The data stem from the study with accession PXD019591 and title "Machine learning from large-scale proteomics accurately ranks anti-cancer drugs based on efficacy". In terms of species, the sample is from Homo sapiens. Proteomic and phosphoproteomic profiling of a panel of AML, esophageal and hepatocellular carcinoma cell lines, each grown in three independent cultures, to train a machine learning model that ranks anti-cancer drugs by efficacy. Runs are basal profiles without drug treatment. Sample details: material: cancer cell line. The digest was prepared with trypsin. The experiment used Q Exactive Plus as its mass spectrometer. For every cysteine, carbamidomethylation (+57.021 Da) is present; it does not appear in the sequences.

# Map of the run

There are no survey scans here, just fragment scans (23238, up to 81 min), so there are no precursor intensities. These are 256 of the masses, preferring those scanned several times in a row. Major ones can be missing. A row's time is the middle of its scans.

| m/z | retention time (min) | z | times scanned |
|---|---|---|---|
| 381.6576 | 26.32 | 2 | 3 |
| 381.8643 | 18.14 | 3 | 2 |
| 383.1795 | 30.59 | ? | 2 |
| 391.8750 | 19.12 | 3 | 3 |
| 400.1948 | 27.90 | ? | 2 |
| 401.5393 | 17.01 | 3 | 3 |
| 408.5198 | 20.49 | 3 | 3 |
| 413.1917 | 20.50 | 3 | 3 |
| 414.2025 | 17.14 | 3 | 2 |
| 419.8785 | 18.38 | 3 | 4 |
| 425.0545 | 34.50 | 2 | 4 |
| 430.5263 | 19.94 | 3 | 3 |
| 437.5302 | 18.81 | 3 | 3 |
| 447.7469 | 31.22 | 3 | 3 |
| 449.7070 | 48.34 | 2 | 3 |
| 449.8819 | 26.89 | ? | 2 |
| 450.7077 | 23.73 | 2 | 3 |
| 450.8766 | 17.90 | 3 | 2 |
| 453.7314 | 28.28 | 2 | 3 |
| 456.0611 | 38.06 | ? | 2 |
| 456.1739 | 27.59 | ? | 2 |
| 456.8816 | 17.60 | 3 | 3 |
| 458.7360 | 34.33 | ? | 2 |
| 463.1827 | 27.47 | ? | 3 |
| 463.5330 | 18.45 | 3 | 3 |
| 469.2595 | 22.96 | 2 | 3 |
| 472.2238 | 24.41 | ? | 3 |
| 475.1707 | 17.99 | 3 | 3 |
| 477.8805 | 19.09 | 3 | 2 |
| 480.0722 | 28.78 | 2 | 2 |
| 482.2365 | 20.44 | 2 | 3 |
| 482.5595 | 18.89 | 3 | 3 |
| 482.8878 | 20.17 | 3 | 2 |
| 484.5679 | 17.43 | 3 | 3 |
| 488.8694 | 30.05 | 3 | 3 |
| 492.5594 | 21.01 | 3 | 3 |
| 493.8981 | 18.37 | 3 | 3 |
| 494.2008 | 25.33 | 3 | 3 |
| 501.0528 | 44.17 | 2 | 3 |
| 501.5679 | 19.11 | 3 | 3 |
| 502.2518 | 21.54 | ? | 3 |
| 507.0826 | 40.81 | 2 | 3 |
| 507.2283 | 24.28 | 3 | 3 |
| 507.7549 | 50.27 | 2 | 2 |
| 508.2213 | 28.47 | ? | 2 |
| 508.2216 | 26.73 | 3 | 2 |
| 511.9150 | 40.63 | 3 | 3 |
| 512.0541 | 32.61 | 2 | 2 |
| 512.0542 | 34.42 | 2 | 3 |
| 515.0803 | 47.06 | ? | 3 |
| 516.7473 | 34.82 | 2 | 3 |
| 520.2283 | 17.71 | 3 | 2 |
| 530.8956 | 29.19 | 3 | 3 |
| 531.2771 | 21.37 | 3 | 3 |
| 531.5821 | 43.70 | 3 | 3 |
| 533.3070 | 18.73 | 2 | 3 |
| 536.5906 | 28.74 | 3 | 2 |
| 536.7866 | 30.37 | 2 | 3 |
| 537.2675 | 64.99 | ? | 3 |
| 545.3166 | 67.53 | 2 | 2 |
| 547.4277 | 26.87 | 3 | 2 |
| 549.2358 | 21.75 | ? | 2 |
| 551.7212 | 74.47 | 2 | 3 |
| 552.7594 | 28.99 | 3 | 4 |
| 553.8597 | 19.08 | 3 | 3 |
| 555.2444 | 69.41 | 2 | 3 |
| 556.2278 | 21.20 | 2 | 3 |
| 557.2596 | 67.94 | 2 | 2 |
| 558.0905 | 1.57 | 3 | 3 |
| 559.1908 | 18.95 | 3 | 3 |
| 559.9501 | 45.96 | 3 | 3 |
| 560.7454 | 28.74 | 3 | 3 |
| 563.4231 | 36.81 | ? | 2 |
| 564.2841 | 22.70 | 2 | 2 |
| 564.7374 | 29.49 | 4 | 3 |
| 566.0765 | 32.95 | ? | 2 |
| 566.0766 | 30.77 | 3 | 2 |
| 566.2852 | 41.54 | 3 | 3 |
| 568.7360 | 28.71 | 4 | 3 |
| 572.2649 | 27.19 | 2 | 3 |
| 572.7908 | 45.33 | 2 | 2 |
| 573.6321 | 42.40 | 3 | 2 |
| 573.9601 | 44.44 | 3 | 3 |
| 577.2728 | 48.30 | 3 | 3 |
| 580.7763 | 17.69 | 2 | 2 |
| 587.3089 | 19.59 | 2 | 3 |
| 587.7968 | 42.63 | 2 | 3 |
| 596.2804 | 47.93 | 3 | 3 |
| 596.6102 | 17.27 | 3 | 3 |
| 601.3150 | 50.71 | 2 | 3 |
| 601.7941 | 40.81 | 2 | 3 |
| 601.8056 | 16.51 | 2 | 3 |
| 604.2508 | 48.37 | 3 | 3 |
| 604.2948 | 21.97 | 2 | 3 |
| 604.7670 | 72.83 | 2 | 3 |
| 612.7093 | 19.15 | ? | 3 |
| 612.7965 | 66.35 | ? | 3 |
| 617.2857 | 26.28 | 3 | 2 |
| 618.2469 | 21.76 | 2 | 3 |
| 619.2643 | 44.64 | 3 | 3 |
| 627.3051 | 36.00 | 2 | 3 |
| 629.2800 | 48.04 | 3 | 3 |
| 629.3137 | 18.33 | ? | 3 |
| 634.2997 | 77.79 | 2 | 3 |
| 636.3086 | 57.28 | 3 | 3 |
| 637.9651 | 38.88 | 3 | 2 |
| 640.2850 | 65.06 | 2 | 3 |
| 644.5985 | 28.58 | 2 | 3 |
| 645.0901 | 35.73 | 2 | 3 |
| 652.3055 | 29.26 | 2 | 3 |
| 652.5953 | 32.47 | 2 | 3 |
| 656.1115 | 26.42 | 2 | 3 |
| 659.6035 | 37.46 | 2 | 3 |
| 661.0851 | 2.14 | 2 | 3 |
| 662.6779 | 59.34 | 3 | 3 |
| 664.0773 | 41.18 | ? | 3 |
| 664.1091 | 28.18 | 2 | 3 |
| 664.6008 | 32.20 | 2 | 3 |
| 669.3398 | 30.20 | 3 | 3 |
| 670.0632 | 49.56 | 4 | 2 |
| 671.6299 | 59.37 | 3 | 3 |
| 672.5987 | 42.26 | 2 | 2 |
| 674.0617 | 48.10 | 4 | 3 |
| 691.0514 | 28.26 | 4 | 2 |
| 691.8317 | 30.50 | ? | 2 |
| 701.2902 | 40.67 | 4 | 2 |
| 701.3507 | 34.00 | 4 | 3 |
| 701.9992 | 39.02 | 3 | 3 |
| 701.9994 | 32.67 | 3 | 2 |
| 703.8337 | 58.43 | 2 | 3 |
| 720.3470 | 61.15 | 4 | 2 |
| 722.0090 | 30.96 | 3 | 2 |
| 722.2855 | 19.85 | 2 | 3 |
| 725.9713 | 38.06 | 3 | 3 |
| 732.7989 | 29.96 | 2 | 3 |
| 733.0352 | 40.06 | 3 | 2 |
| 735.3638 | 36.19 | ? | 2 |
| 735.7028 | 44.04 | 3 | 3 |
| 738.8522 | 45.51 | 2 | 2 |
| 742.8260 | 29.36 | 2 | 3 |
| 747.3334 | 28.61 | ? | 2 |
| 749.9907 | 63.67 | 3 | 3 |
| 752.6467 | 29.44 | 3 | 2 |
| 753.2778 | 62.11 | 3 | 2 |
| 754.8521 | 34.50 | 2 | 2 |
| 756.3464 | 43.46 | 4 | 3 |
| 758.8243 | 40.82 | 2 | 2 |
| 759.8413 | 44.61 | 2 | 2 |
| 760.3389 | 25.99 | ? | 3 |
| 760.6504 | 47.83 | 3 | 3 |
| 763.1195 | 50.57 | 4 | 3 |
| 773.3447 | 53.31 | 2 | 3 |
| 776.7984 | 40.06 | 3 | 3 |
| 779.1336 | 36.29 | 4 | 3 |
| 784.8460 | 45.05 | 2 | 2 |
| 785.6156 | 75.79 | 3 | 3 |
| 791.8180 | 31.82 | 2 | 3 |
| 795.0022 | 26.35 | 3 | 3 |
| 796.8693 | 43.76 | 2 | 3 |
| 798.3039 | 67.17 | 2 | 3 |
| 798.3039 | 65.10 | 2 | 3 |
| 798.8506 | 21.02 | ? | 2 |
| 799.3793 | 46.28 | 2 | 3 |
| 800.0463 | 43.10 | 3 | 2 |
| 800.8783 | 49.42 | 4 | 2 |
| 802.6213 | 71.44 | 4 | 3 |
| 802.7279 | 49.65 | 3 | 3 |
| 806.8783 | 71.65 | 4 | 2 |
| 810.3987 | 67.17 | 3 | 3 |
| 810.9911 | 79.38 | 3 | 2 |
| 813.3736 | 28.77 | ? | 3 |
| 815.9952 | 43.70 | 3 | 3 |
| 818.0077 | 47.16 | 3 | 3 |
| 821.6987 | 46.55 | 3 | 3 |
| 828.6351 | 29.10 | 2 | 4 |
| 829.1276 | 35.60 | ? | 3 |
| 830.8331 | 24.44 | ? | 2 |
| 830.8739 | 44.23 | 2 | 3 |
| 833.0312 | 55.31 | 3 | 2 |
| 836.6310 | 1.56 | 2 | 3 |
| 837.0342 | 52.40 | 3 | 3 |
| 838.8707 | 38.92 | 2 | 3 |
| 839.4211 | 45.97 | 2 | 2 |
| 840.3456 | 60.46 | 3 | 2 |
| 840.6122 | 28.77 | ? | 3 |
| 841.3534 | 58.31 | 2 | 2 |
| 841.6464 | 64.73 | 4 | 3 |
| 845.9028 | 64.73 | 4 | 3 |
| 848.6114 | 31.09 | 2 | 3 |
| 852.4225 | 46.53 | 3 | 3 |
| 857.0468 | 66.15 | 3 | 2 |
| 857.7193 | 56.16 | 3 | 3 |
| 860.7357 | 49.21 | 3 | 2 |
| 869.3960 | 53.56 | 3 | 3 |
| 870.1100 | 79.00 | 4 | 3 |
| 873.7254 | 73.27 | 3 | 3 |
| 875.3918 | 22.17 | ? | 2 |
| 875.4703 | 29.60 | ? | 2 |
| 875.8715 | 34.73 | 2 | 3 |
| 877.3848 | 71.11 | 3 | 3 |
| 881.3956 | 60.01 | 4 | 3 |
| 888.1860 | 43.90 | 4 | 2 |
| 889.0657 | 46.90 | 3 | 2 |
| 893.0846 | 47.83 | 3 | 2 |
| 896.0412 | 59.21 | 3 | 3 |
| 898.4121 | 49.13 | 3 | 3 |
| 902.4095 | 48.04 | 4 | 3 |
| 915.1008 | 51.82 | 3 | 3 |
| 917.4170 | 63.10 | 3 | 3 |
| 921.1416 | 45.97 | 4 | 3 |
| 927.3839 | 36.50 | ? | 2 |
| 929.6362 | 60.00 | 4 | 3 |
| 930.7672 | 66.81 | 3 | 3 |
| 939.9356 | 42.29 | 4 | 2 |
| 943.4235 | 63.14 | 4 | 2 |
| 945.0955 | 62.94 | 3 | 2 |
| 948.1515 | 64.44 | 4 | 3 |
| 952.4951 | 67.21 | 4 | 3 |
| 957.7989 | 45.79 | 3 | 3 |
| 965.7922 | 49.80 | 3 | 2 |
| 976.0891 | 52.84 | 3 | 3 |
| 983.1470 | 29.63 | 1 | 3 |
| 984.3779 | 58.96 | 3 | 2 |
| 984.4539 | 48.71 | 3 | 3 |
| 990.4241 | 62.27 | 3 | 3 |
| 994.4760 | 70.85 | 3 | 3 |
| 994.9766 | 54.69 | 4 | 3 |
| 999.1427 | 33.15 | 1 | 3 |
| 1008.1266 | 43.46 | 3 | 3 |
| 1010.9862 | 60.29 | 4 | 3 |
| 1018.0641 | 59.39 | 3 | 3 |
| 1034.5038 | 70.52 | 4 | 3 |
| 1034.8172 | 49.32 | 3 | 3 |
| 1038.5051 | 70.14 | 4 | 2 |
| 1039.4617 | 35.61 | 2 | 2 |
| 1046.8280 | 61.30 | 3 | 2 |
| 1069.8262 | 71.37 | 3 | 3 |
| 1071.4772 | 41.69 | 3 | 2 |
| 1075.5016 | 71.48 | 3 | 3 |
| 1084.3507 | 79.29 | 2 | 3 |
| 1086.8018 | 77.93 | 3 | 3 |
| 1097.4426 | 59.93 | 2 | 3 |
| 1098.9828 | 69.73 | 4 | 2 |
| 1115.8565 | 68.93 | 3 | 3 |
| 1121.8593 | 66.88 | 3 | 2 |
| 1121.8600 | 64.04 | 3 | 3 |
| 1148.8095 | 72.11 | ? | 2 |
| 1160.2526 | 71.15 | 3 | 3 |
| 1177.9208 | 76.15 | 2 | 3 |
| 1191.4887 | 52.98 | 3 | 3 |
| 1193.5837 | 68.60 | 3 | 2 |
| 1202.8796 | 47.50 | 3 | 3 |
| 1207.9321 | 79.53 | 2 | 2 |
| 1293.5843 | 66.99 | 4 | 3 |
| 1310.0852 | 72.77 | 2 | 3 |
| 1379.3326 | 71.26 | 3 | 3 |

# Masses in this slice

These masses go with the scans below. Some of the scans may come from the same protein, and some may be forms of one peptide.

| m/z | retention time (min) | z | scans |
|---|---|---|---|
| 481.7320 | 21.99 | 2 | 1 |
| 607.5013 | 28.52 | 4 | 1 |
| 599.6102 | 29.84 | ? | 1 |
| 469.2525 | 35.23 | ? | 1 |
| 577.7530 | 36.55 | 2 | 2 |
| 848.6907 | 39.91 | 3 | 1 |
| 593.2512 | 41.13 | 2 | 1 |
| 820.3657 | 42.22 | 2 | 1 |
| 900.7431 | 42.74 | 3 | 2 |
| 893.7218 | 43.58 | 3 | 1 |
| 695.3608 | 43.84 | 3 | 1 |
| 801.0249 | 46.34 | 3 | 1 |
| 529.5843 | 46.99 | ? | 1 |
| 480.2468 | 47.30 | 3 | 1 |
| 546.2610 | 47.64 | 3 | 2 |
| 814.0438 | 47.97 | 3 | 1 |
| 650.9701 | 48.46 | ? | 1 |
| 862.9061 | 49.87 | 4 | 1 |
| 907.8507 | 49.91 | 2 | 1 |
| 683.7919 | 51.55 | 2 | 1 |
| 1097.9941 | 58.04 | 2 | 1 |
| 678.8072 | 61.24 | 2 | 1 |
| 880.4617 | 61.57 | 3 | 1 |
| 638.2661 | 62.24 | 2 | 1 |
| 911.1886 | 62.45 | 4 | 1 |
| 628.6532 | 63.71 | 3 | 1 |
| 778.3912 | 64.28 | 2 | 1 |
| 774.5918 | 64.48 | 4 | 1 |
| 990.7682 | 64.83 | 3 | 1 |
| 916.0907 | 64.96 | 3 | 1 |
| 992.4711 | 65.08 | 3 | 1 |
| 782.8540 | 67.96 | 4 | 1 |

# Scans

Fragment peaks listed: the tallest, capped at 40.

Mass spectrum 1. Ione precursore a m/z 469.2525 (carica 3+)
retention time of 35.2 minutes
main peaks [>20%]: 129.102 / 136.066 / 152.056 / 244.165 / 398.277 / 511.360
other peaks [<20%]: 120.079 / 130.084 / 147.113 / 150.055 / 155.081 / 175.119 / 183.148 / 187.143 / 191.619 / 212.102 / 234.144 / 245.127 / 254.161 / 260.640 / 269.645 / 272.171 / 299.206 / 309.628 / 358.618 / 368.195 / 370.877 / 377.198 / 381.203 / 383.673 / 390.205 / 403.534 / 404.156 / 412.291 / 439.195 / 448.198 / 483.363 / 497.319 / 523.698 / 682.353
Fragment assignments:
147.113,y1 +K
244.165,y2 +P
448.198,y9²⁺
299.206,b3 +KAV
398.277,b4 +V
511.360,b5 +L
129.102,y1-H2O
130.084,y1-NH3
439.195,y9-H2O²⁺
483.363,a5
212.102,int(PGG)
Proposed peptides: {"KAVVLPGGTATS(ph)PK": "50%", "KAVVLPGGT(ph)ATSPK": "20%", "KAVVLPGGTAT(ph)SPK": "15%"}
The fragments leave the site open.

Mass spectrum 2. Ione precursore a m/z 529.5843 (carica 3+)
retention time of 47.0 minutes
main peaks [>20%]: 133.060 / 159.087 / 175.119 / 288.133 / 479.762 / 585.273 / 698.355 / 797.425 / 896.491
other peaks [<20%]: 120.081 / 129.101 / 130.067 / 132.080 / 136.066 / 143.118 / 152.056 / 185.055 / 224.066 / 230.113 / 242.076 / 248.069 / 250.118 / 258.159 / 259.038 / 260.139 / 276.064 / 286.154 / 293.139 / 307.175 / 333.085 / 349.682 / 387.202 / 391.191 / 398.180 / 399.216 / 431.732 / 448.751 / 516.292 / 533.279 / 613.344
Fragment assignments:
175.119,y1 +R
391.191,y3 +SE
585.273,y5 +GH
293.139,y5²⁺
698.355,y6 +L
349.682,y6²⁺
797.425,y7 +V
399.216,y7²⁺
896.491,y8 +V
448.751,y8²⁺
276.064,b2 +DC
333.085,b3 +G
286.154,y2-H2O
533.279,y9-NH3²⁺
248.069,a2
230.113,int(GAT)
260.139,int(TW-CO)
288.133,int(TW)
387.202,int(TWV)
Proposed peptides: {"DCGATWVVLGHSER": "99%"}

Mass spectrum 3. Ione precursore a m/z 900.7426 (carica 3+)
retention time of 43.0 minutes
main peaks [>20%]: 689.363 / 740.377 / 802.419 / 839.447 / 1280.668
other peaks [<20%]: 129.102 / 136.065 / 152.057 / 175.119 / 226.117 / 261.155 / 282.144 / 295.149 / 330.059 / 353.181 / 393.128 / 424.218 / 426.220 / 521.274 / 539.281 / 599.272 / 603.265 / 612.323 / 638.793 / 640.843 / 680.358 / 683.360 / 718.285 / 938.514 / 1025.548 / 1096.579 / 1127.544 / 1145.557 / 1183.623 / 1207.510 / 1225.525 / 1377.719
Fragment assignments:
175.119,y1 +R
426.220,y4 +GGH
612.323,y6 +SV
683.360,y7 +A
740.377,y8 +G
839.447,y9 +V
938.514,y10 +V
1025.548,y11 +S
1096.579,y12 +A
1183.623,y13 +S
1280.668,y14 +P
640.843,y14²⁺
1377.719,y15 +P
689.363,y15²⁺
295.149,y2-NH3
680.358,y15-H2O²⁺
393.128,b3-H3PO4
603.265,b5-H3PO4
718.285,b6-H3PO4
1225.525,b10-H3PO4
282.144,int(PPS)
353.181,int(PPSA)
539.281,int(PPSASV)
Proposed peptides: {"S(ph)RS(ph)PLDKDTYPPSASVVGASVGGHR": "99%"}

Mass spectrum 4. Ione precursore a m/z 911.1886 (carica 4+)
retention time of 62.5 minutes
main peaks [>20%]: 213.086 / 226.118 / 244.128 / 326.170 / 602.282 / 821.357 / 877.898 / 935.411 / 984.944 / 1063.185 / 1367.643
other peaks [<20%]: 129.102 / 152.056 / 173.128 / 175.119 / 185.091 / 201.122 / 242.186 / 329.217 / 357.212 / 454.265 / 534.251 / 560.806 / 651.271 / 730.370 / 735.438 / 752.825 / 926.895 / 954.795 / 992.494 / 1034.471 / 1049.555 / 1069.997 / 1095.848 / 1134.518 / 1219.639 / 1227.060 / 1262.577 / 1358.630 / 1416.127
Fragment assignments: no assignments
Proposed peptides: none found

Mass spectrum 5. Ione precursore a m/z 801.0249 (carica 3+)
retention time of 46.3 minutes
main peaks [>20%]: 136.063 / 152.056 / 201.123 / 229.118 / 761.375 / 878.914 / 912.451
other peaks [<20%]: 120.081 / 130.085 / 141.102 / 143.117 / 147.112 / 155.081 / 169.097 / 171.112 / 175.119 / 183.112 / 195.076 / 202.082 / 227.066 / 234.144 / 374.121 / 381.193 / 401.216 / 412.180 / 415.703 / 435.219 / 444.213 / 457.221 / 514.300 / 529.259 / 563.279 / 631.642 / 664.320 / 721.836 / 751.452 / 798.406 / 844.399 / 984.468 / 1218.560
Fragment assignments:
147.112,y1 +K
234.144,y2 +S
435.219,y4 +SN
563.279,y6 +GA
664.320,y7 +T
761.375,y8 +P
381.193,y8²⁺
229.118,b2 +DL
529.259,b5 +SNV
130.085,y1-NH3
415.703,y9-H3PO4²⁺
844.399,y17-H3PO4²⁺
412.180,b4-H2O
201.123,a2
202.082,int(SN)
120.081,Imm-F
Proposed peptides: {"DLSNVSNIHSSFATS(ph)PTGASNSK": "80%", "something unlisted": "20%"}

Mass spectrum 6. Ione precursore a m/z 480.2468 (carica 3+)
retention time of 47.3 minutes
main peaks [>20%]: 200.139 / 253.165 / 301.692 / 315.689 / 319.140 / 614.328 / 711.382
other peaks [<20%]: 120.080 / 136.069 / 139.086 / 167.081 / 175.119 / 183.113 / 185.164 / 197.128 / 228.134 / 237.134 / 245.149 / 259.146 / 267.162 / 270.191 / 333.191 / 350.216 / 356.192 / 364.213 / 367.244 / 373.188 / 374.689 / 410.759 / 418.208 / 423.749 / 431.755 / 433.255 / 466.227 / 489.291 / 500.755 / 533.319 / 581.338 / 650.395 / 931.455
Fragment assignments:
319.140,y2 +HY
418.208,y3 +V
614.328,y5 +PV
711.382,y6 +P
356.192,y6²⁺
270.191,b2 +LR
367.244,b3 +P
253.165,b2-NH3
350.216,b3-NH3
175.119,b3-H2O²⁺
533.319,b5-H3PO4
267.162,b5-H3PO4²⁺
315.689,b6-H3PO4²⁺
364.213,b7-H3PO4²⁺
433.255,int(PVVH)
Proposed peptides: {"LRPPS(ph)PPPVVHY": "99%"}

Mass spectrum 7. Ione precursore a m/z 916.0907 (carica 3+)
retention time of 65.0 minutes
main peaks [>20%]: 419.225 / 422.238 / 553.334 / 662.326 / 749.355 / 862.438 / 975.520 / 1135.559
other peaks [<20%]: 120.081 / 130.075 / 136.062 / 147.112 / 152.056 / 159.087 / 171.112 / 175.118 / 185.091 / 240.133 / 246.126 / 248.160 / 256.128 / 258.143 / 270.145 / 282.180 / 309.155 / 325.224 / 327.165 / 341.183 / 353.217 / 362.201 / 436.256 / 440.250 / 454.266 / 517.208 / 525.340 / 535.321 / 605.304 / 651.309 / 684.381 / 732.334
Fragment assignments:
147.112,y1 +K
248.160,y2 +T
362.201,y3 +N
419.225,y4 +G
605.304,y5 +W
662.326,y6 +G
749.355,y7 +S
862.438,y8 +I
975.520,y9 +L
1135.559,y10 +C
171.112,b2 +VA
258.143,b3 +S
651.309,b6 +IS(ph)L
732.334,y7-NH3
240.133,b3-H2O
353.217,b4-H2O
440.250,b5-H3PO4
553.334,b6-H3PO4
517.208,int(PTSCA)
Proposed peptides: {"VASIS(ph)LPTSCASAGTQCLISGWGNTK": "65%", "VAS(ph)ISLPTSCASAGTQCLISGWGNTK": "15%", "VASISLPTSCAS(ph)AGTQCLISGWGNTK": "5%", "VASISLPTSCASAGT(ph)QCLISGWGNTK": "5%"}
The fragments leave the site open.

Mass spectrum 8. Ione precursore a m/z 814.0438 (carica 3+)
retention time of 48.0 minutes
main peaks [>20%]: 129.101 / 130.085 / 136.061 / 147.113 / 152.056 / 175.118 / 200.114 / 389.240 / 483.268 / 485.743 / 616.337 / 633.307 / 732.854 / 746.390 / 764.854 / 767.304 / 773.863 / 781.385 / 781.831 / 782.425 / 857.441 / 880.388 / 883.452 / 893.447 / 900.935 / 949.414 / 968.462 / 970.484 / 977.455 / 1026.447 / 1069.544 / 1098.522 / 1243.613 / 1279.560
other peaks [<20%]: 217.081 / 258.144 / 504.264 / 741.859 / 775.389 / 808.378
Fragment assignments:
147.113,y1 +K
389.240,y3 +LE
504.264,y4 +D
633.307,y5 +E
746.390,y6 +I
883.452,y7 +H
970.484,y8 +S
485.743,y8²⁺
1069.544,y9 +V
1243.613,y11 +SS
767.304,b7
880.388,b8 +L
1026.447,b19²⁺
129.101,y1-H2O
130.085,y1-NH3
258.144,y2-H2O
483.268,b5-H3PO4
782.425,b8-H3PO4
949.414,b9-H2O
977.455,b19-H3PO4²⁺
1098.522,b21-H3PO4²⁺
781.385,p-H3PO4³⁺
808.378,p-NH3³⁺
217.081,int(SE)
Proposed peptides: {"SLRGS(ph)DALSETSSVSHIEDLEK": "85%", "S(ph)LRGSDALSETSSVSHIEDLEK": "10%"}
The fragments leave the site open.

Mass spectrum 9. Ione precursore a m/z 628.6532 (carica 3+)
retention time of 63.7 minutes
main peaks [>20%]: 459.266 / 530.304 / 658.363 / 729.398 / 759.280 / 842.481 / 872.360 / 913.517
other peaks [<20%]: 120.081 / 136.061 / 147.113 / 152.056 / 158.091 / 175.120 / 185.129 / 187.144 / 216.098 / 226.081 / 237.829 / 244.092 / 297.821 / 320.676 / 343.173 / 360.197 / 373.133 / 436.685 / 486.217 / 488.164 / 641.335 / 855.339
Fragment assignments:
175.120,y1 +R
360.197,y3 +NA
459.266,y4 +V
530.304,y5 +A
658.363,y6 +Q
729.398,y7 +A
842.481,y8 +L
913.517,y9 +A
244.092,b2 +NE
373.133,b3 +E
488.164,b4 +D
759.280,b7 +AAE
872.360,b8 +L
158.091,y1-NH3
343.173,y3-NH3
641.335,y6-NH3
226.081,b2-H2O
855.339,b8-NH3
216.098,a2
185.129,int(AL)
Proposed peptides: {"NEEDAAELVALAQAVNAR": "99%"}

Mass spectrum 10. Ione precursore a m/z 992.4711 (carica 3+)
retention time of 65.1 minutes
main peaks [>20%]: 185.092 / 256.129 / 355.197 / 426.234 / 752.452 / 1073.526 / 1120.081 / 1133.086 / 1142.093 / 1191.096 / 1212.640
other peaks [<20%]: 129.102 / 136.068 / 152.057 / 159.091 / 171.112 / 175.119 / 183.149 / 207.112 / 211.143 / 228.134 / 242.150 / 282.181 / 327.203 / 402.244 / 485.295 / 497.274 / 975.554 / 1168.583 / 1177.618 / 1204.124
Fragment assignments:
175.119,y1 +R
485.295,y4 +PGR
752.452,y7 +PGL
1073.526,y10 +PGS(ph)
185.092,b2 +(ac)-AA
256.129,b3 +A
355.197,b4 +V
426.234,b5 +A
497.274,b6 +A
975.554,y10-H3PO4
228.134,a3
327.203,a4
171.112,int(AV)
183.149,int(PL-CO)
211.143,int(PL)
242.150,int(AAV)
282.181,int(APL)
Proposed peptides: {"(ac)-AAAVAAPLAAGGEEAAATTS(ph)VPGS(ph)PGLPGRR": "45%", "(ac)-AAAVAAPLAAGGEEAAATT(ph)SVPGS(ph)PGLPGRR": "20%", "(ac)-AAAVAAPLAAGGEEAAAT(ph)TSVPGS(ph)PGLPGRR": "20%"}
The fragments leave the site open.

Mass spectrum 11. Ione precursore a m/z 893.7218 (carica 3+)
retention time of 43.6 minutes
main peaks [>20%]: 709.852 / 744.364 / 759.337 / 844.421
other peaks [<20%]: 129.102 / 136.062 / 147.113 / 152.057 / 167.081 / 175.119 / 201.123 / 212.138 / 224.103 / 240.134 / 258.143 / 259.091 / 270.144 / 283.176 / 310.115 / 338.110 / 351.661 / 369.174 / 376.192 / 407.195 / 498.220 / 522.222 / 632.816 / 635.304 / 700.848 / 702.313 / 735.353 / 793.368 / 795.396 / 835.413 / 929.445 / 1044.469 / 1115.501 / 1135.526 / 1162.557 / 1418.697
Fragment assignments:
175.119,y1 +R
376.192,y3 +SN
702.313,y7
351.661,y7²⁺
759.337,y8 +G
929.445,y10 +GL
1044.469,y11 +N(deam)
1115.501,y12 +A
338.110,b3 +S(ph)GL
240.134,b3-H3PO4
369.174,b4-H3PO4
498.220,b5-H3PO4
310.115,a3
283.176,int(PGK)
Proposed peptides: {"S(ph)GLEEPGKDGDGQTLAN(deam)GLGPGGDSNR": "90%"}

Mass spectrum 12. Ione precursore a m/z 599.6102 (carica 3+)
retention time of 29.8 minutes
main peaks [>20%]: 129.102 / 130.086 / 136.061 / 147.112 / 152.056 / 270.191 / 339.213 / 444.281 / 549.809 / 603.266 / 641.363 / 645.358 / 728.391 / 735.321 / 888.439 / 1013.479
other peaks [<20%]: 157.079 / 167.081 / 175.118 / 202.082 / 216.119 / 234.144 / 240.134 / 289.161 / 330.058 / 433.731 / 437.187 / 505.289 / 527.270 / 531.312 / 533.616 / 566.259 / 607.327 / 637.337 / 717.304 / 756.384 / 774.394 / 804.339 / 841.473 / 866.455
Fragment assignments:
147.112,y1 +K
444.281,y4 +PSI
531.312,y5 +S
645.358,y6 +N
774.394,y7 +E
888.439,y8 +N
270.191,b2 +RL
437.187,b3 +S(ph)
735.321,b6 +PSN
129.102,y1-H2O
130.086,y1-NH3
756.384,y7-H2O
339.213,b3-H3PO4
603.266,b5-H2O
637.337,b6-H3PO4
717.304,b6-H2O
804.339,b7-H2O
202.082,int(SN)
Proposed peptides: {"RLS(ph)PSNSSNENSPSIK": "99%"}

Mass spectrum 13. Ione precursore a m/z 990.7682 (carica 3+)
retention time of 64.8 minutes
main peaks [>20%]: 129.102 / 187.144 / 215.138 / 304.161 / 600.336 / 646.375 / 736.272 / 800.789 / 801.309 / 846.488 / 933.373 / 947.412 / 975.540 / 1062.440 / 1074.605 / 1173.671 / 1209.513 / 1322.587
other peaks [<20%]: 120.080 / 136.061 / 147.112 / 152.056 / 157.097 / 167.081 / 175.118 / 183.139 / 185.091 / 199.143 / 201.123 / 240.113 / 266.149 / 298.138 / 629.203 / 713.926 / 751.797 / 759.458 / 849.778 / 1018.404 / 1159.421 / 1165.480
Fragment assignments:
147.112,y1 +K
646.375,y6
759.458,y7 +L
846.488,y8 +S
975.540,y9 +E
1074.605,y10 +V
1173.671,y11 +V
215.138,b2 +TL
1159.421,b9
849.778,b13²⁺
129.102,y1-H2O
736.272,b12-H3PO4²⁺
800.789,b13-H3PO4²⁺
187.144,a2
199.143,int(VV)
201.123,int(SL)
120.080,Imm-F
Proposed peptides: {"TLFEDRDS(ph)DS(ph)QDEVVVESLPTTSIK": "85%", "T(ph)LFEDRDSDS(ph)QDEVVVESLPTTSIK": "5%"}
The fragments leave the site open.

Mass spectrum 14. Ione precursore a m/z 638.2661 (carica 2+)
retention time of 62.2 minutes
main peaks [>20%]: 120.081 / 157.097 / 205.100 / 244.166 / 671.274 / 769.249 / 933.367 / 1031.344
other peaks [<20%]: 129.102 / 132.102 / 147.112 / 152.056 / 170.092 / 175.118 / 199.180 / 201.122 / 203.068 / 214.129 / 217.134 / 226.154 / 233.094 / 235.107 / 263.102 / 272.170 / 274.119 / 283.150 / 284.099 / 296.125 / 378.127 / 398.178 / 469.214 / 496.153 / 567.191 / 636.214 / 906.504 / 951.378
Fragment assignments: no assignments
Proposed peptides: none found

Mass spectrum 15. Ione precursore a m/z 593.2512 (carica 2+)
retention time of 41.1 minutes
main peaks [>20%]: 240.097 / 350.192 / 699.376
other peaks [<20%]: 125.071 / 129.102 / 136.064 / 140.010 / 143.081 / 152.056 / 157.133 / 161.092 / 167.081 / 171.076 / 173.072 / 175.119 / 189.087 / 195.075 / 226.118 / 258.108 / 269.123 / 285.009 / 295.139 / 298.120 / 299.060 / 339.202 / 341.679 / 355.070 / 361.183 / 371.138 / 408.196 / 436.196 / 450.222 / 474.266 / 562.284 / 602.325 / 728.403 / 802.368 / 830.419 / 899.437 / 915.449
Fragment assignments:
175.119,y1 +R
361.183,y3 +GE
474.266,y4 +L
602.325,y5 +Q
699.376,y6 +P
350.192,y6²⁺
830.419,y7 +M
189.087,b2 +ST
341.679,y6-NH3²⁺
899.437,y8-H3PO4
450.222,y8-H3PO4²⁺
171.076,b2-H2O
258.108,b3-H3PO4
161.092,a2
226.118,int(PQ)
339.202,int(PQL)
Proposed peptides: {"STS(ph)MPQLGER": "99%"}

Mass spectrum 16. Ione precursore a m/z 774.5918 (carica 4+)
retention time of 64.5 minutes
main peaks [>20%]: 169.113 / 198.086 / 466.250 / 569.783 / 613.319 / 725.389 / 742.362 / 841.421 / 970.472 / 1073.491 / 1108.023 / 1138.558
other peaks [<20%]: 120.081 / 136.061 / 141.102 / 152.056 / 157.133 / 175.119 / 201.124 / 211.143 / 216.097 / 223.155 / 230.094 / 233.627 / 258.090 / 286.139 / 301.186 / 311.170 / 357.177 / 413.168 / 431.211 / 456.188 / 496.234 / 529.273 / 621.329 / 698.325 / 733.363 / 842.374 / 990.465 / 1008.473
Fragment assignments:
175.119,y1 +R
466.250,y4 +PGH
233.627,y4²⁺
613.319,y5 +F
841.421,y7 +DL
970.472,y8 +E
1138.558,y10 +PA
569.783,y10²⁺
698.325,y12²⁺ +PC
216.097,b3 +GSA
198.086,b3-H2O
311.170,b4-H2O
230.094,int(PC-CO)
258.090,int(PC)
286.139,int(LGD)
357.177,int(ALGD)
413.168,int(PAED)
120.081,Imm-F
Proposed peptides: {"GSALGDLAPS(ph)RPPSFS(ph)PCPAEDLFPGHR": "40%", "GSALGDLAPSRPPS(ph)FS(ph)PCPAEDLFPGHR": "25%", "GS(ph)ALGDLAPSRPPSFS(ph)PCPAEDLFPGHR": "15%", "GSALGDLAPS(ph)RPPS(ph)FSPCPAEDLFPGHR": "10%", "something unlisted": "10%"}
The fragments leave the site open.

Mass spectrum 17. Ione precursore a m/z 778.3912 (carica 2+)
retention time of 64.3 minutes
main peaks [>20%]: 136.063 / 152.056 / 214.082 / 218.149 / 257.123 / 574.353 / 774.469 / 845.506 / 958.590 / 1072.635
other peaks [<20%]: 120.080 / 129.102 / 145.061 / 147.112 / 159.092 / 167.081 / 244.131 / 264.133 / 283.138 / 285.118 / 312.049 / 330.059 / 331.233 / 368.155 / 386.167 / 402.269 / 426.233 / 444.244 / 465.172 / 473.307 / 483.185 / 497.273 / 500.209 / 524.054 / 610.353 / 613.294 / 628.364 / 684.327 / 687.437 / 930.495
Fragment assignments:
147.112,y1 +K
218.149,y2 +A
331.233,y3 +L
402.269,y4 +A
473.307,y5 +A
574.353,y6 +T
687.437,y7 +L
774.469,y8 +S
845.506,y9 +A
958.590,y10 +L
1072.635,y11 +N
145.061,b2 +SG
129.102,y1-H2O
214.082,b3-H3PO4
285.118,b4-H3PO4
386.167,b5-H3PO4
500.209,b6-H3PO4
613.294,b7-H3PO4
684.327,b8-H3PO4
244.131,int(TAA)
Proposed peptides: {"SGS(ph)ATNLASLTAALAK": "85%", "SGSAT(ph)NLASLTAALAK": "10%"}
The fragments leave the site open.

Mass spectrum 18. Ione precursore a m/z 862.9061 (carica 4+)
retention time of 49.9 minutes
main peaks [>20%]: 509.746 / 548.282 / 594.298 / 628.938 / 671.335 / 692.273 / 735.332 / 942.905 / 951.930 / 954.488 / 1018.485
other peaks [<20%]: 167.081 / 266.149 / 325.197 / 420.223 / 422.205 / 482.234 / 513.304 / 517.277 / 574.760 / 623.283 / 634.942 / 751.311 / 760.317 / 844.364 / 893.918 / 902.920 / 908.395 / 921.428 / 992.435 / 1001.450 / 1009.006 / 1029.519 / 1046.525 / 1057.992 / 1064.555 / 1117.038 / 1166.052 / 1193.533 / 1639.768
Fragment assignments:
422.205,y4
735.332,y7 +PTN(deam)
921.428,y9 +SV
1018.485,y10 +P
509.746,y10²⁺
760.317,b14²⁺
844.364,b16²⁺ +PA
908.395,b17²⁺ +Q
634.942,b18³⁺ +S
1001.450,b19²⁺ +V
1057.992,b20²⁺ +L
671.335,y7-CH4SO
954.488,y10-CH4SO
325.197,b3-H2O
594.298,b6-H2O
751.311,b14-H2O²⁺
902.920,b18-H3PO4²⁺
942.905,b18-H2O²⁺
992.435,b19-H2O²⁺
1009.006,b20-H3PO4²⁺
1117.038,b22-H3PO4²⁺
Proposed peptides: {"RVSGPDPKPGS(ph)NCSPAQSVLSEVPSVPTN(deam)GM(ox)AK as its M+1 isotope": "80%", "something unlisted": "20%"}

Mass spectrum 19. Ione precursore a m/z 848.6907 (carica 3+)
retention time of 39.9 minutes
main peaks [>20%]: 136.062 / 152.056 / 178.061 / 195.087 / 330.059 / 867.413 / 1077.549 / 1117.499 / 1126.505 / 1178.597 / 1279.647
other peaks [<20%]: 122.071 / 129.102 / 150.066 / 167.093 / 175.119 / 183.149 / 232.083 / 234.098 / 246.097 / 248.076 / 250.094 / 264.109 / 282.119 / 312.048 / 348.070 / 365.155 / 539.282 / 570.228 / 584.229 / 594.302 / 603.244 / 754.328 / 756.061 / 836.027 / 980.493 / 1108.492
Fragment assignments:
175.119,y1 +R
594.302,y5
754.328,y6 +C
867.413,y7 +L
980.493,y8 +I
1077.549,y9 +P
539.282,y9²⁺
1178.597,y10 +T
1279.647,y11 +T
195.087,b2 +GH
282.119,b3 +S
1126.505,y20-H3PO4²⁺
264.109,b3-H2O
365.155,b4-H2O
584.229,b11-H3PO4²⁺
167.093,a2
Proposed peptides: {"GHSTGYES(ph)DNHTTPILCGAQYR": "90%", "GHST(ph)GYESDNHTTPILCGAQYR": "5%"}
The fragments leave the site open.

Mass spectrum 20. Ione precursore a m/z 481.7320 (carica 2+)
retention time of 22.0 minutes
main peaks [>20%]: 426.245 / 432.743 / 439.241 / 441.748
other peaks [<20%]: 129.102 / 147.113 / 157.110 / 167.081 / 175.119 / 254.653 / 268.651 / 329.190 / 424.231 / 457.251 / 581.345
Fragment assignments:
175.119,y1 +R
329.190,y3 +PG
426.245,y4 +P
157.110,y1-H2O
439.241,b5-H3PO4
268.651,b6-H3PO4²⁺
432.743,p-H3PO4²⁺
Proposed peptides: {"RGVGS(ph)PPGR": "90%"}

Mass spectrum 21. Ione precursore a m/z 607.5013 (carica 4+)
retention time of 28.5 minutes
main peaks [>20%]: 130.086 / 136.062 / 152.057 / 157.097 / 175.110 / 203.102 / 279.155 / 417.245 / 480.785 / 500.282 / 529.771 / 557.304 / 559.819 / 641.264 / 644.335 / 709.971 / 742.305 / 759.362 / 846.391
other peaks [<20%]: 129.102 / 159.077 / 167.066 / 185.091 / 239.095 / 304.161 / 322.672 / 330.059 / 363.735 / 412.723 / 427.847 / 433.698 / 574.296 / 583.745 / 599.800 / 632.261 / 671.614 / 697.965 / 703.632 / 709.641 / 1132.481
Fragment assignments: no assignments
Proposed peptides: unknown

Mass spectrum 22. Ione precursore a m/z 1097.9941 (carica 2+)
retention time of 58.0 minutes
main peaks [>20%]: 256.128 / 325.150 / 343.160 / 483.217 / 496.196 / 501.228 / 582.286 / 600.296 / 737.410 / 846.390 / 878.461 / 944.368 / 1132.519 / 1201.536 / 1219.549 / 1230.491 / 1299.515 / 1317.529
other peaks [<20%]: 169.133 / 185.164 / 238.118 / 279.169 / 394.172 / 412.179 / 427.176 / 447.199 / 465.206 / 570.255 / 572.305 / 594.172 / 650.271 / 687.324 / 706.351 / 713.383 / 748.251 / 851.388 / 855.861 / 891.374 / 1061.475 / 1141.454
Fragment assignments:
279.169,y2 +LF
878.461,y9
427.176,b4
594.172,b5 +S(ph)
748.251,b7 +PG
944.368,b9 +PV
1230.491,b12 +SQA
1317.529,b13 +S
496.196,b5-H3PO4
650.271,b7-H3PO4
846.390,b9-H3PO4
1061.475,b11-H3PO4
1141.454,b11-H2O
1132.519,b12-H3PO4
1219.549,b13-H3PO4
1299.515,b13-H2O
238.118,int(ASP-H2O)
256.128,int(ASP)
343.160,int(SPGT)
501.228,int(PGTSSA)
Proposed peptides: {"SMAHS(ph)PGPVSQASPGTSSAVLF": "90%"}

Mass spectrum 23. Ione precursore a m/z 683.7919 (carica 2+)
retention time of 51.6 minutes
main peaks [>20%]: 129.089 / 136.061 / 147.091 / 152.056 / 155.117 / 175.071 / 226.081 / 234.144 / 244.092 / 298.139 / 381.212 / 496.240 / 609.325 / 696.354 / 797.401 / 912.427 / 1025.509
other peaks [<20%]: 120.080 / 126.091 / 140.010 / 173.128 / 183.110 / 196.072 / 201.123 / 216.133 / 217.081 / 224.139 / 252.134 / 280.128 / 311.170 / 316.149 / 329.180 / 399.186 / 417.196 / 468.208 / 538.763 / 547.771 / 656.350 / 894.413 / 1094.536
Fragment assignments:
234.144,y2 +SK
381.212,y3 +F
496.240,y4 +D
609.325,y5 +L
696.354,y6 +S
797.401,y7 +T
912.427,y8 +D
1025.509,y9 +L
175.071,b2 +SS
216.133,y2-H2O
894.413,y8-H2O
1094.536,y10-H3PO4
547.771,y10-H3PO4²⁺
244.092,b3-H3PO4
173.128,int(SL-CO)
183.110,int(SL-H2O)
201.123,int(SL)
217.081,int(DT)
298.139,int(SLD-H2O)
316.149,int(SLD)
417.196,int(LDTS)
120.080,Imm-F
Proposed peptides: {"SSS(ph)LDTSLDFSK": "99%"}

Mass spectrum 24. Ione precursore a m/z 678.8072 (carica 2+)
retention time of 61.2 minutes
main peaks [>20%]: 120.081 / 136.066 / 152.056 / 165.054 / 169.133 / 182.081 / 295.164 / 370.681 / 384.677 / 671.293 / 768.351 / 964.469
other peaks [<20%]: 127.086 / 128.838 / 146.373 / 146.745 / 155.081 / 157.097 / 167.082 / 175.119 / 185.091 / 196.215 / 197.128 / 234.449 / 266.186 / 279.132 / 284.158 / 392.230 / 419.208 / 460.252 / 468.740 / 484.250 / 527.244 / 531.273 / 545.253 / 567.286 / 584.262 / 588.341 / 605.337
Fragment assignments:
182.081,y1 +Y
295.164,y2 +L
588.341,y5 +PPV
185.091,b2 +SP
545.253,b6
167.082,b2-H2O
527.244,b6-H2O
584.262,b7-H2O
671.293,b8-H3PO4
768.351,b9-H3PO4
964.469,b11-H3PO4
157.097,a2
Proposed peptides: {"SPSSSVGS(ph)PPVLY": "90%"}

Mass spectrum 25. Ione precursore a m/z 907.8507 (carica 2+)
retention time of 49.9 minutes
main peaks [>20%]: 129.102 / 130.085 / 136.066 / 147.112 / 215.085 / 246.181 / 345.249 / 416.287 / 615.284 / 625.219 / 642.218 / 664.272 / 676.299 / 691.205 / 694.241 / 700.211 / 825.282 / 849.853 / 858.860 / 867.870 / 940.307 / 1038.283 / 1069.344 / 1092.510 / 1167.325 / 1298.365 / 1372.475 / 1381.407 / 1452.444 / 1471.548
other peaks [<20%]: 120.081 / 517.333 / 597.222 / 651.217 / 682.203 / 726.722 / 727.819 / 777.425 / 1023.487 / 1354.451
Fragment assignments:
147.112,y1 +K
246.181,y2 +V
345.249,y3 +V
416.287,y4 +A
517.333,y5 +T
1023.487,y9
664.272,y11²⁺ +HS(ph)
625.219,b5
1038.283,b8 +S(ph)MD
1167.325,b9 +E
1298.365,b10 +M
700.211,b11²⁺ +T
129.102,y1-H2O
130.085,y1-NH3
1092.510,y10-H3PO4
615.284,y11-H3PO4²⁺
694.241,b6-H3PO4
825.282,b7-H3PO4
940.307,b8-H3PO4
1069.344,b9-H3PO4
1381.407,b11-H2O
651.217,b11-H3PO4²⁺
691.205,b11-H2O²⁺
1372.475,b12-H3PO4
1452.444,b12-H2O
726.722,b12-H2O²⁺
1471.548,b13-H3PO4
597.222,a5
858.860,p-H3PO4²⁺
Proposed peptides: {"(ac)-SDQDHS(ph)MDEMTAVVK": "99%"}

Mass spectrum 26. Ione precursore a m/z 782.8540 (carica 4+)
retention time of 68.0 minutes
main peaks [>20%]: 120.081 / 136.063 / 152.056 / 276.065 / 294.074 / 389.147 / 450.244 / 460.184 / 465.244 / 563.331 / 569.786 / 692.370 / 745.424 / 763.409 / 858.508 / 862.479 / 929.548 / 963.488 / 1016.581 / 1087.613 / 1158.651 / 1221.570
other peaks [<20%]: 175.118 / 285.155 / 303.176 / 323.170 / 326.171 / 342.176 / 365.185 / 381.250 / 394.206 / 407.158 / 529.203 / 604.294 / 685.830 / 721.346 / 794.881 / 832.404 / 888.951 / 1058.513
Fragment assignments:
175.118,y1 +R
303.176,y2 +Q
450.244,y3 +F
563.331,y4 +L
692.370,y5 +E
763.409,y6 +A
862.479,y7 +V
323.170,int(QPP)
394.206,int(AQPP)
120.081,Imm-F
Proposed peptides: {"S(ph)LSSS(ph)PQAQPPRPAELSDEEVAELFQR": "25%", "SLSSS(ph)PQAQPPRPAELS(ph)DEEVAELFQR": "15%", "SLSS(ph)S(ph)PQAQPPRPAELSDEEVAELFQR": "10%", "SLS(ph)SS(ph)PQAQPPRPAELSDEEVAELFQR": "10%", "something unlisted": "40%"}
The fragments leave the site open.

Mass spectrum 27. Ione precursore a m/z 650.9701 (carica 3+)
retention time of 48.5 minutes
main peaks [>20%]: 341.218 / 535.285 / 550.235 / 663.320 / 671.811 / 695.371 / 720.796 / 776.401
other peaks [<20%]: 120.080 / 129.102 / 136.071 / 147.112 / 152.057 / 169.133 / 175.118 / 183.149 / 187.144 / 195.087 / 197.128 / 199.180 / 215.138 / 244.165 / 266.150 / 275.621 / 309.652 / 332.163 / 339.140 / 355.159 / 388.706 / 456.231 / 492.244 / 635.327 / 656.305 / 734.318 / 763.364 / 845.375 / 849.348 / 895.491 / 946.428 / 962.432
Fragment assignments:
147.112,y1 +K
535.285,y5
195.087,b2 +HG
339.140,b4 +SG
550.235,b6 +PN
275.621,b6²⁺
663.320,b7 +I
332.163,b7²⁺
776.401,b8 +I
388.706,b8²⁺
129.102,y1-H2O
635.327,a7
187.144,int(LT-CO)
197.128,int(LT-H2O)
215.138,int(LT)
341.218,int(NII)
120.080,Imm-F
Proposed peptides: {"HGSGPNIILTGDSS(ph)PGFSK": "45%", "HGSGPNIILT(ph)GDSSPGFSK": "30%", "HGSGPNIILTGDS(ph)SPGFSK": "15%"}
The fragments leave the site open.

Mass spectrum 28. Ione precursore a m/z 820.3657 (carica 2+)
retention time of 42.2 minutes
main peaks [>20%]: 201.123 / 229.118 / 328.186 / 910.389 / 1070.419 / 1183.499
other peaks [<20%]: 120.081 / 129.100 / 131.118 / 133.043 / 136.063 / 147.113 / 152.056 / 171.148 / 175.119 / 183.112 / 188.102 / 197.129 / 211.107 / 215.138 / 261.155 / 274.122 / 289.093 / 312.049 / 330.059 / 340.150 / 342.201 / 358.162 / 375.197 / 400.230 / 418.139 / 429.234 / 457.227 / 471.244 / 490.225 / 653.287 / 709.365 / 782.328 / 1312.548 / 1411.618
Fragment assignments:
147.113,y1 +K
261.155,y2 +N
375.197,y3 +N
490.225,y4 +D
653.287,y5 +Y
782.328,y6 +E
910.389,y8 +GA
1070.419,y9 +C
1183.499,y10 +I
1312.548,y11 +E
1411.618,y12 +V
229.118,b2 +VE
328.186,b3 +V
457.227,b4 +E
211.107,b2-H2O
201.123,a2
429.234,a4
274.122,int(IC)
289.093,int(CGA)
340.150,int(EVE-H2O)
342.201,int(VEI)
358.162,int(EVE)
418.139,int(CGAE)
471.244,int(EVEI)
133.043,Imm-C(cam)
Proposed peptides: {"VEVEICGAEYDNNK": "99%"}

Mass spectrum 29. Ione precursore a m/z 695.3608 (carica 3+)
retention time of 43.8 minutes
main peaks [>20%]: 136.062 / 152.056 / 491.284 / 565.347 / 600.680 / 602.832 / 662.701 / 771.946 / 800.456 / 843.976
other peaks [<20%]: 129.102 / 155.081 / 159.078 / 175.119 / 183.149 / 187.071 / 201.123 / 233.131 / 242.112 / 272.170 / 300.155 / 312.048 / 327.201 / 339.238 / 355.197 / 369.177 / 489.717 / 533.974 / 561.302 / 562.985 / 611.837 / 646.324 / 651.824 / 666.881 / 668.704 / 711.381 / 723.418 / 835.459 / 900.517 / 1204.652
Fragment assignments:
175.119,y1 +R
272.170,y2 +P
565.347,y5 +PPV
491.284,y8²⁺ +PYR
651.824,y11²⁺ +PGS(ph)
187.071,b2 +GE
300.155,b3 +L
1204.652,y11-H3PO4
602.832,y11-H3PO4²⁺
666.881,y12-H3PO4²⁺
723.418,y13-H3PO4²⁺
771.946,y14-H3PO4²⁺
800.456,y15-H3PO4²⁺
843.976,y16-H3PO4²⁺
900.517,y17-H3PO4²⁺
369.177,b4-H2O
711.381,b14-H3PO4²⁺
159.078,a2
662.701,p-H3PO4³⁺
155.081,int(GP)
201.123,int(LS)
242.112,int(SGP)
339.238,int(PLK)
355.197,int(LSGP)
Proposed peptides: {"GELSGPLKPGS(ph)PYRPPVPR": "98%"}

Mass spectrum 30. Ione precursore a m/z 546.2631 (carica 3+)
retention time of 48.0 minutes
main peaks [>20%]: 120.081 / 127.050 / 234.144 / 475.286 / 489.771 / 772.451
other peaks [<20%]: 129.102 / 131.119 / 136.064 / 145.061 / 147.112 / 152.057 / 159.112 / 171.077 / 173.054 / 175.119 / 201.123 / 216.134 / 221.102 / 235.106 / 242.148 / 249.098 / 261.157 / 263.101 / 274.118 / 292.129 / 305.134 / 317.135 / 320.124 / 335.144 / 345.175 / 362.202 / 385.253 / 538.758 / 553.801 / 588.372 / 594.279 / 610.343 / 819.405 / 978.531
Fragment assignments:
147.112,y1 +K
234.144,y2 +S
362.202,y3 +Q
475.286,y4 +L
588.372,y5 +I
772.451,y7 +PS
538.758,y9²⁺ +HS(ph)
173.054,b2 +GD
320.124,b3 +F
129.102,y1-H2O
216.134,y2-H2O
345.175,y3-NH3
978.531,y9-H3PO4
489.771,y9-H3PO4²⁺
553.801,y10-H3PO4²⁺
594.279,y10-NH3²⁺
610.343,y11-H3PO4²⁺
145.061,a2
292.129,a3
201.123,int(SI)
235.106,int(DF-CO)
242.148,int(LQ)
261.157,int(FL)
263.101,int(DF)
120.081,Imm-F
Proposed peptides: {"GDFLQHS(ph)PSILQSK": "99%"}

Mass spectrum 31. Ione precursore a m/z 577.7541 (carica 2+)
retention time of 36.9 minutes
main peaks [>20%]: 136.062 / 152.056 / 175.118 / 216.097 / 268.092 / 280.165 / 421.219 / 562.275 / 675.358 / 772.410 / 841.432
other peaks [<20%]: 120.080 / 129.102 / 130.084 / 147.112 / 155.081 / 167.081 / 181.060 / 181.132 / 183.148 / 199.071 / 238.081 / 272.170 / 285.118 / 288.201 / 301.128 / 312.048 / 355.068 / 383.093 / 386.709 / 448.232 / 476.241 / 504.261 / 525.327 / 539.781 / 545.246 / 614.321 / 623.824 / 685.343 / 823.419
Fragment assignments:
175.118,y1 +R
288.201,y2 +I
448.232,y3 +C
562.275,y4 +N
675.358,y5 +I
772.410,y6 +P
386.709,y6²⁺
216.097,b2 +SQ
383.093,b3 +S(ph)
545.246,y4-NH3
841.432,y7-H3PO4
421.219,y7-H3PO4²⁺
199.071,b2-NH3
285.118,b3-H3PO4
Proposed peptides: {"SQS(ph)PINCIR": "99%"}

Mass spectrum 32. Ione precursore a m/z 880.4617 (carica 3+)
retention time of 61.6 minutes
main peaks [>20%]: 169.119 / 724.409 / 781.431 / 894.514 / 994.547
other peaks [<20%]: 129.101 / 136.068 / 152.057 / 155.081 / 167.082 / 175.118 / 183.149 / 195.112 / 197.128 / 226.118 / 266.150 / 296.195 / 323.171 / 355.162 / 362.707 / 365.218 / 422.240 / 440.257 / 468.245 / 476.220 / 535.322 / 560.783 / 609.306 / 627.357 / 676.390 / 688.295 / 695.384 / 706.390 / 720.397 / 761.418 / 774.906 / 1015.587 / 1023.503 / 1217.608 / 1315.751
Fragment assignments:
175.118,y1 +R
627.357,y6
724.409,y7 +P
362.707,y7²⁺
781.431,y8 +G
894.514,y9 +L
1315.751,y14-H3PO4
155.081,b2-H3PO4
720.397,b8-H3PO4
1015.587,b11-H3PO4
774.906,b16-H3PO4²⁺
195.112,int(PP)
197.128,int(PV)
266.150,int(PAP)
296.195,int(PVV)
365.218,int(PAPV)
Proposed peptides: {"AT(ph)PTKAPAPVVLGS(ph)PVVLGPPVGQAR": "80%", "ATPT(ph)KAPAPVVLGS(ph)PVVLGPPVGQAR": "10%"}
The fragments leave the site open.

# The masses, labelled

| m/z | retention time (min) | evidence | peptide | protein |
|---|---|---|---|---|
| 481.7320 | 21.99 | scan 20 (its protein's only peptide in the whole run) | RGVGS(ph)PPGR | NSD2 (rests on one peptide) |
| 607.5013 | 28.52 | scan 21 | not assigned | - |
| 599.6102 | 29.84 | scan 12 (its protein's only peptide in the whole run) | RLS(ph)PSNSSNENSPSIK | EOMES (rests on one peptide) |
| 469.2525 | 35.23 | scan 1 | KAVVLPGGTATS(ph)PK (site uncertain) | ZNF687 |
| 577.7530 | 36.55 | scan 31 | SQS(ph)PINCIR | PABIR1 |
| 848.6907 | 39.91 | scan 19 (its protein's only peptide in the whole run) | GHSTGYES(ph)DNHTTPILCGAQYR (site uncertain) | WT1 (rests on one peptide) |
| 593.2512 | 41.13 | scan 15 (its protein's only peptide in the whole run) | STS(ph)MPQLGER | PCTP (rests on one peptide) |
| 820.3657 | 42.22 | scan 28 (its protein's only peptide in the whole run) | VEVEICGAEYDNNK | PLCG2 (rests on one peptide) |
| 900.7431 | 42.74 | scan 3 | S(ph)RS(ph)PLDKDTYPPSASVVGASVGGHR | RBM15 |
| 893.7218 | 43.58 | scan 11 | S(ph)GLEEPGKDGDGQTLAN(deam)GLGPGGDSNR | PPFIA3 |
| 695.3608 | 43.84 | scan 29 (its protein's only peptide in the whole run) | GELSGPLKPGS(ph)PYRPPVPR | GSE1 (rests on one peptide) |
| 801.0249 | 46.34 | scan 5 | DLSNVSNIHSSFATS(ph)PTGASNSK (uncertain) | ANKRD12, if the peptide is right |
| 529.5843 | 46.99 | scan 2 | DCGATWVVLGHSER | TPI1 |
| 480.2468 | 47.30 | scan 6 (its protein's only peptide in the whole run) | LRPPS(ph)PPPVVHY | ENOX2 (rests on one peptide) |
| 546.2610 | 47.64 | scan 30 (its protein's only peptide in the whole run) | GDFLQHS(ph)PSILQSK | KIF20B (rests on one peptide) |
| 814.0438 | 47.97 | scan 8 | SLRGS(ph)DALSETSSVSHIEDLEK (site uncertain) | PDXDC1 |
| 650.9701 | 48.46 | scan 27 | HGSGPNIILTGDSS(ph)PGFSK (site uncertain) | CRTC2 |
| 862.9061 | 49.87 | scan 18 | RVSGPDPKPGS(ph)NCSPAQSVLSEVPSVPTN(deam)GM(ox)AK as its M+1 isotope (uncertain) | UBA1, if the peptide is right |
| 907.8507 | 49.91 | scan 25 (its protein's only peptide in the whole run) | (ac)-SDQDHS(ph)MDEMTAVVK | SP1 (rests on one peptide) |
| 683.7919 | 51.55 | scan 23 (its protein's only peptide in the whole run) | SSS(ph)LDTSLDFSK | UVRAG (rests on one peptide) |
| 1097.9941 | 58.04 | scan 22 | SMAHS(ph)PGPVSQASPGTSSAVLF | MICAL1 |
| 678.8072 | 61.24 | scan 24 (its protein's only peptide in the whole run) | SPSSSVGS(ph)PPVLY | RRN3 (rests on one peptide) |
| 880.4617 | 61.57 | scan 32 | AT(ph)PTKAPAPVVLGS(ph)PVVLGPPVGQAR (site uncertain) | ZNF574 |
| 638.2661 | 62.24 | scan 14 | not assigned | - |
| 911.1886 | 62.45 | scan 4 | not assigned | - |
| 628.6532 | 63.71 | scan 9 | NEEDAAELVALAQAVNAR | UBA1 |
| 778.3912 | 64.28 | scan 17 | SGS(ph)ATNLASLTAALAK (site uncertain) | KIF13B |
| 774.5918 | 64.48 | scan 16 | GSALGDLAPS(ph)RPPSFS(ph)PCPAEDLFPGHR (site uncertain) | LRCH4 |
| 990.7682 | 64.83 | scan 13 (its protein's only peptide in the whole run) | TLFEDRDS(ph)DS(ph)QDEVVVESLPTTSIK (site uncertain) | ANKRD26 (rests on one peptide) |
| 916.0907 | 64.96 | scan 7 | VASIS(ph)LPTSCASAGTQCLISGWGNTK (site uncertain) | PRSS1 of Bos taurus, a contaminant |
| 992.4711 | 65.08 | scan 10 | (ac)-AAAVAAPLAAGGEEAAATTS(ph)VPGS(ph)PGLPGRR (site uncertain) | LRCH4 |
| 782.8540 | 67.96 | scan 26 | S(ph)LSSS(ph)PQAQPPRPAELSDEEVAELFQR (only a guess) | GRIPAP1, if the peptide is right |

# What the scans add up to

- Scans 10 and 16: 2 peptides of Leucine-rich repeat and calponin homology domain-containing protein 4 (LRCH4, O75427). These scans cover residues 2-32 and 266-293 of its 683 residues.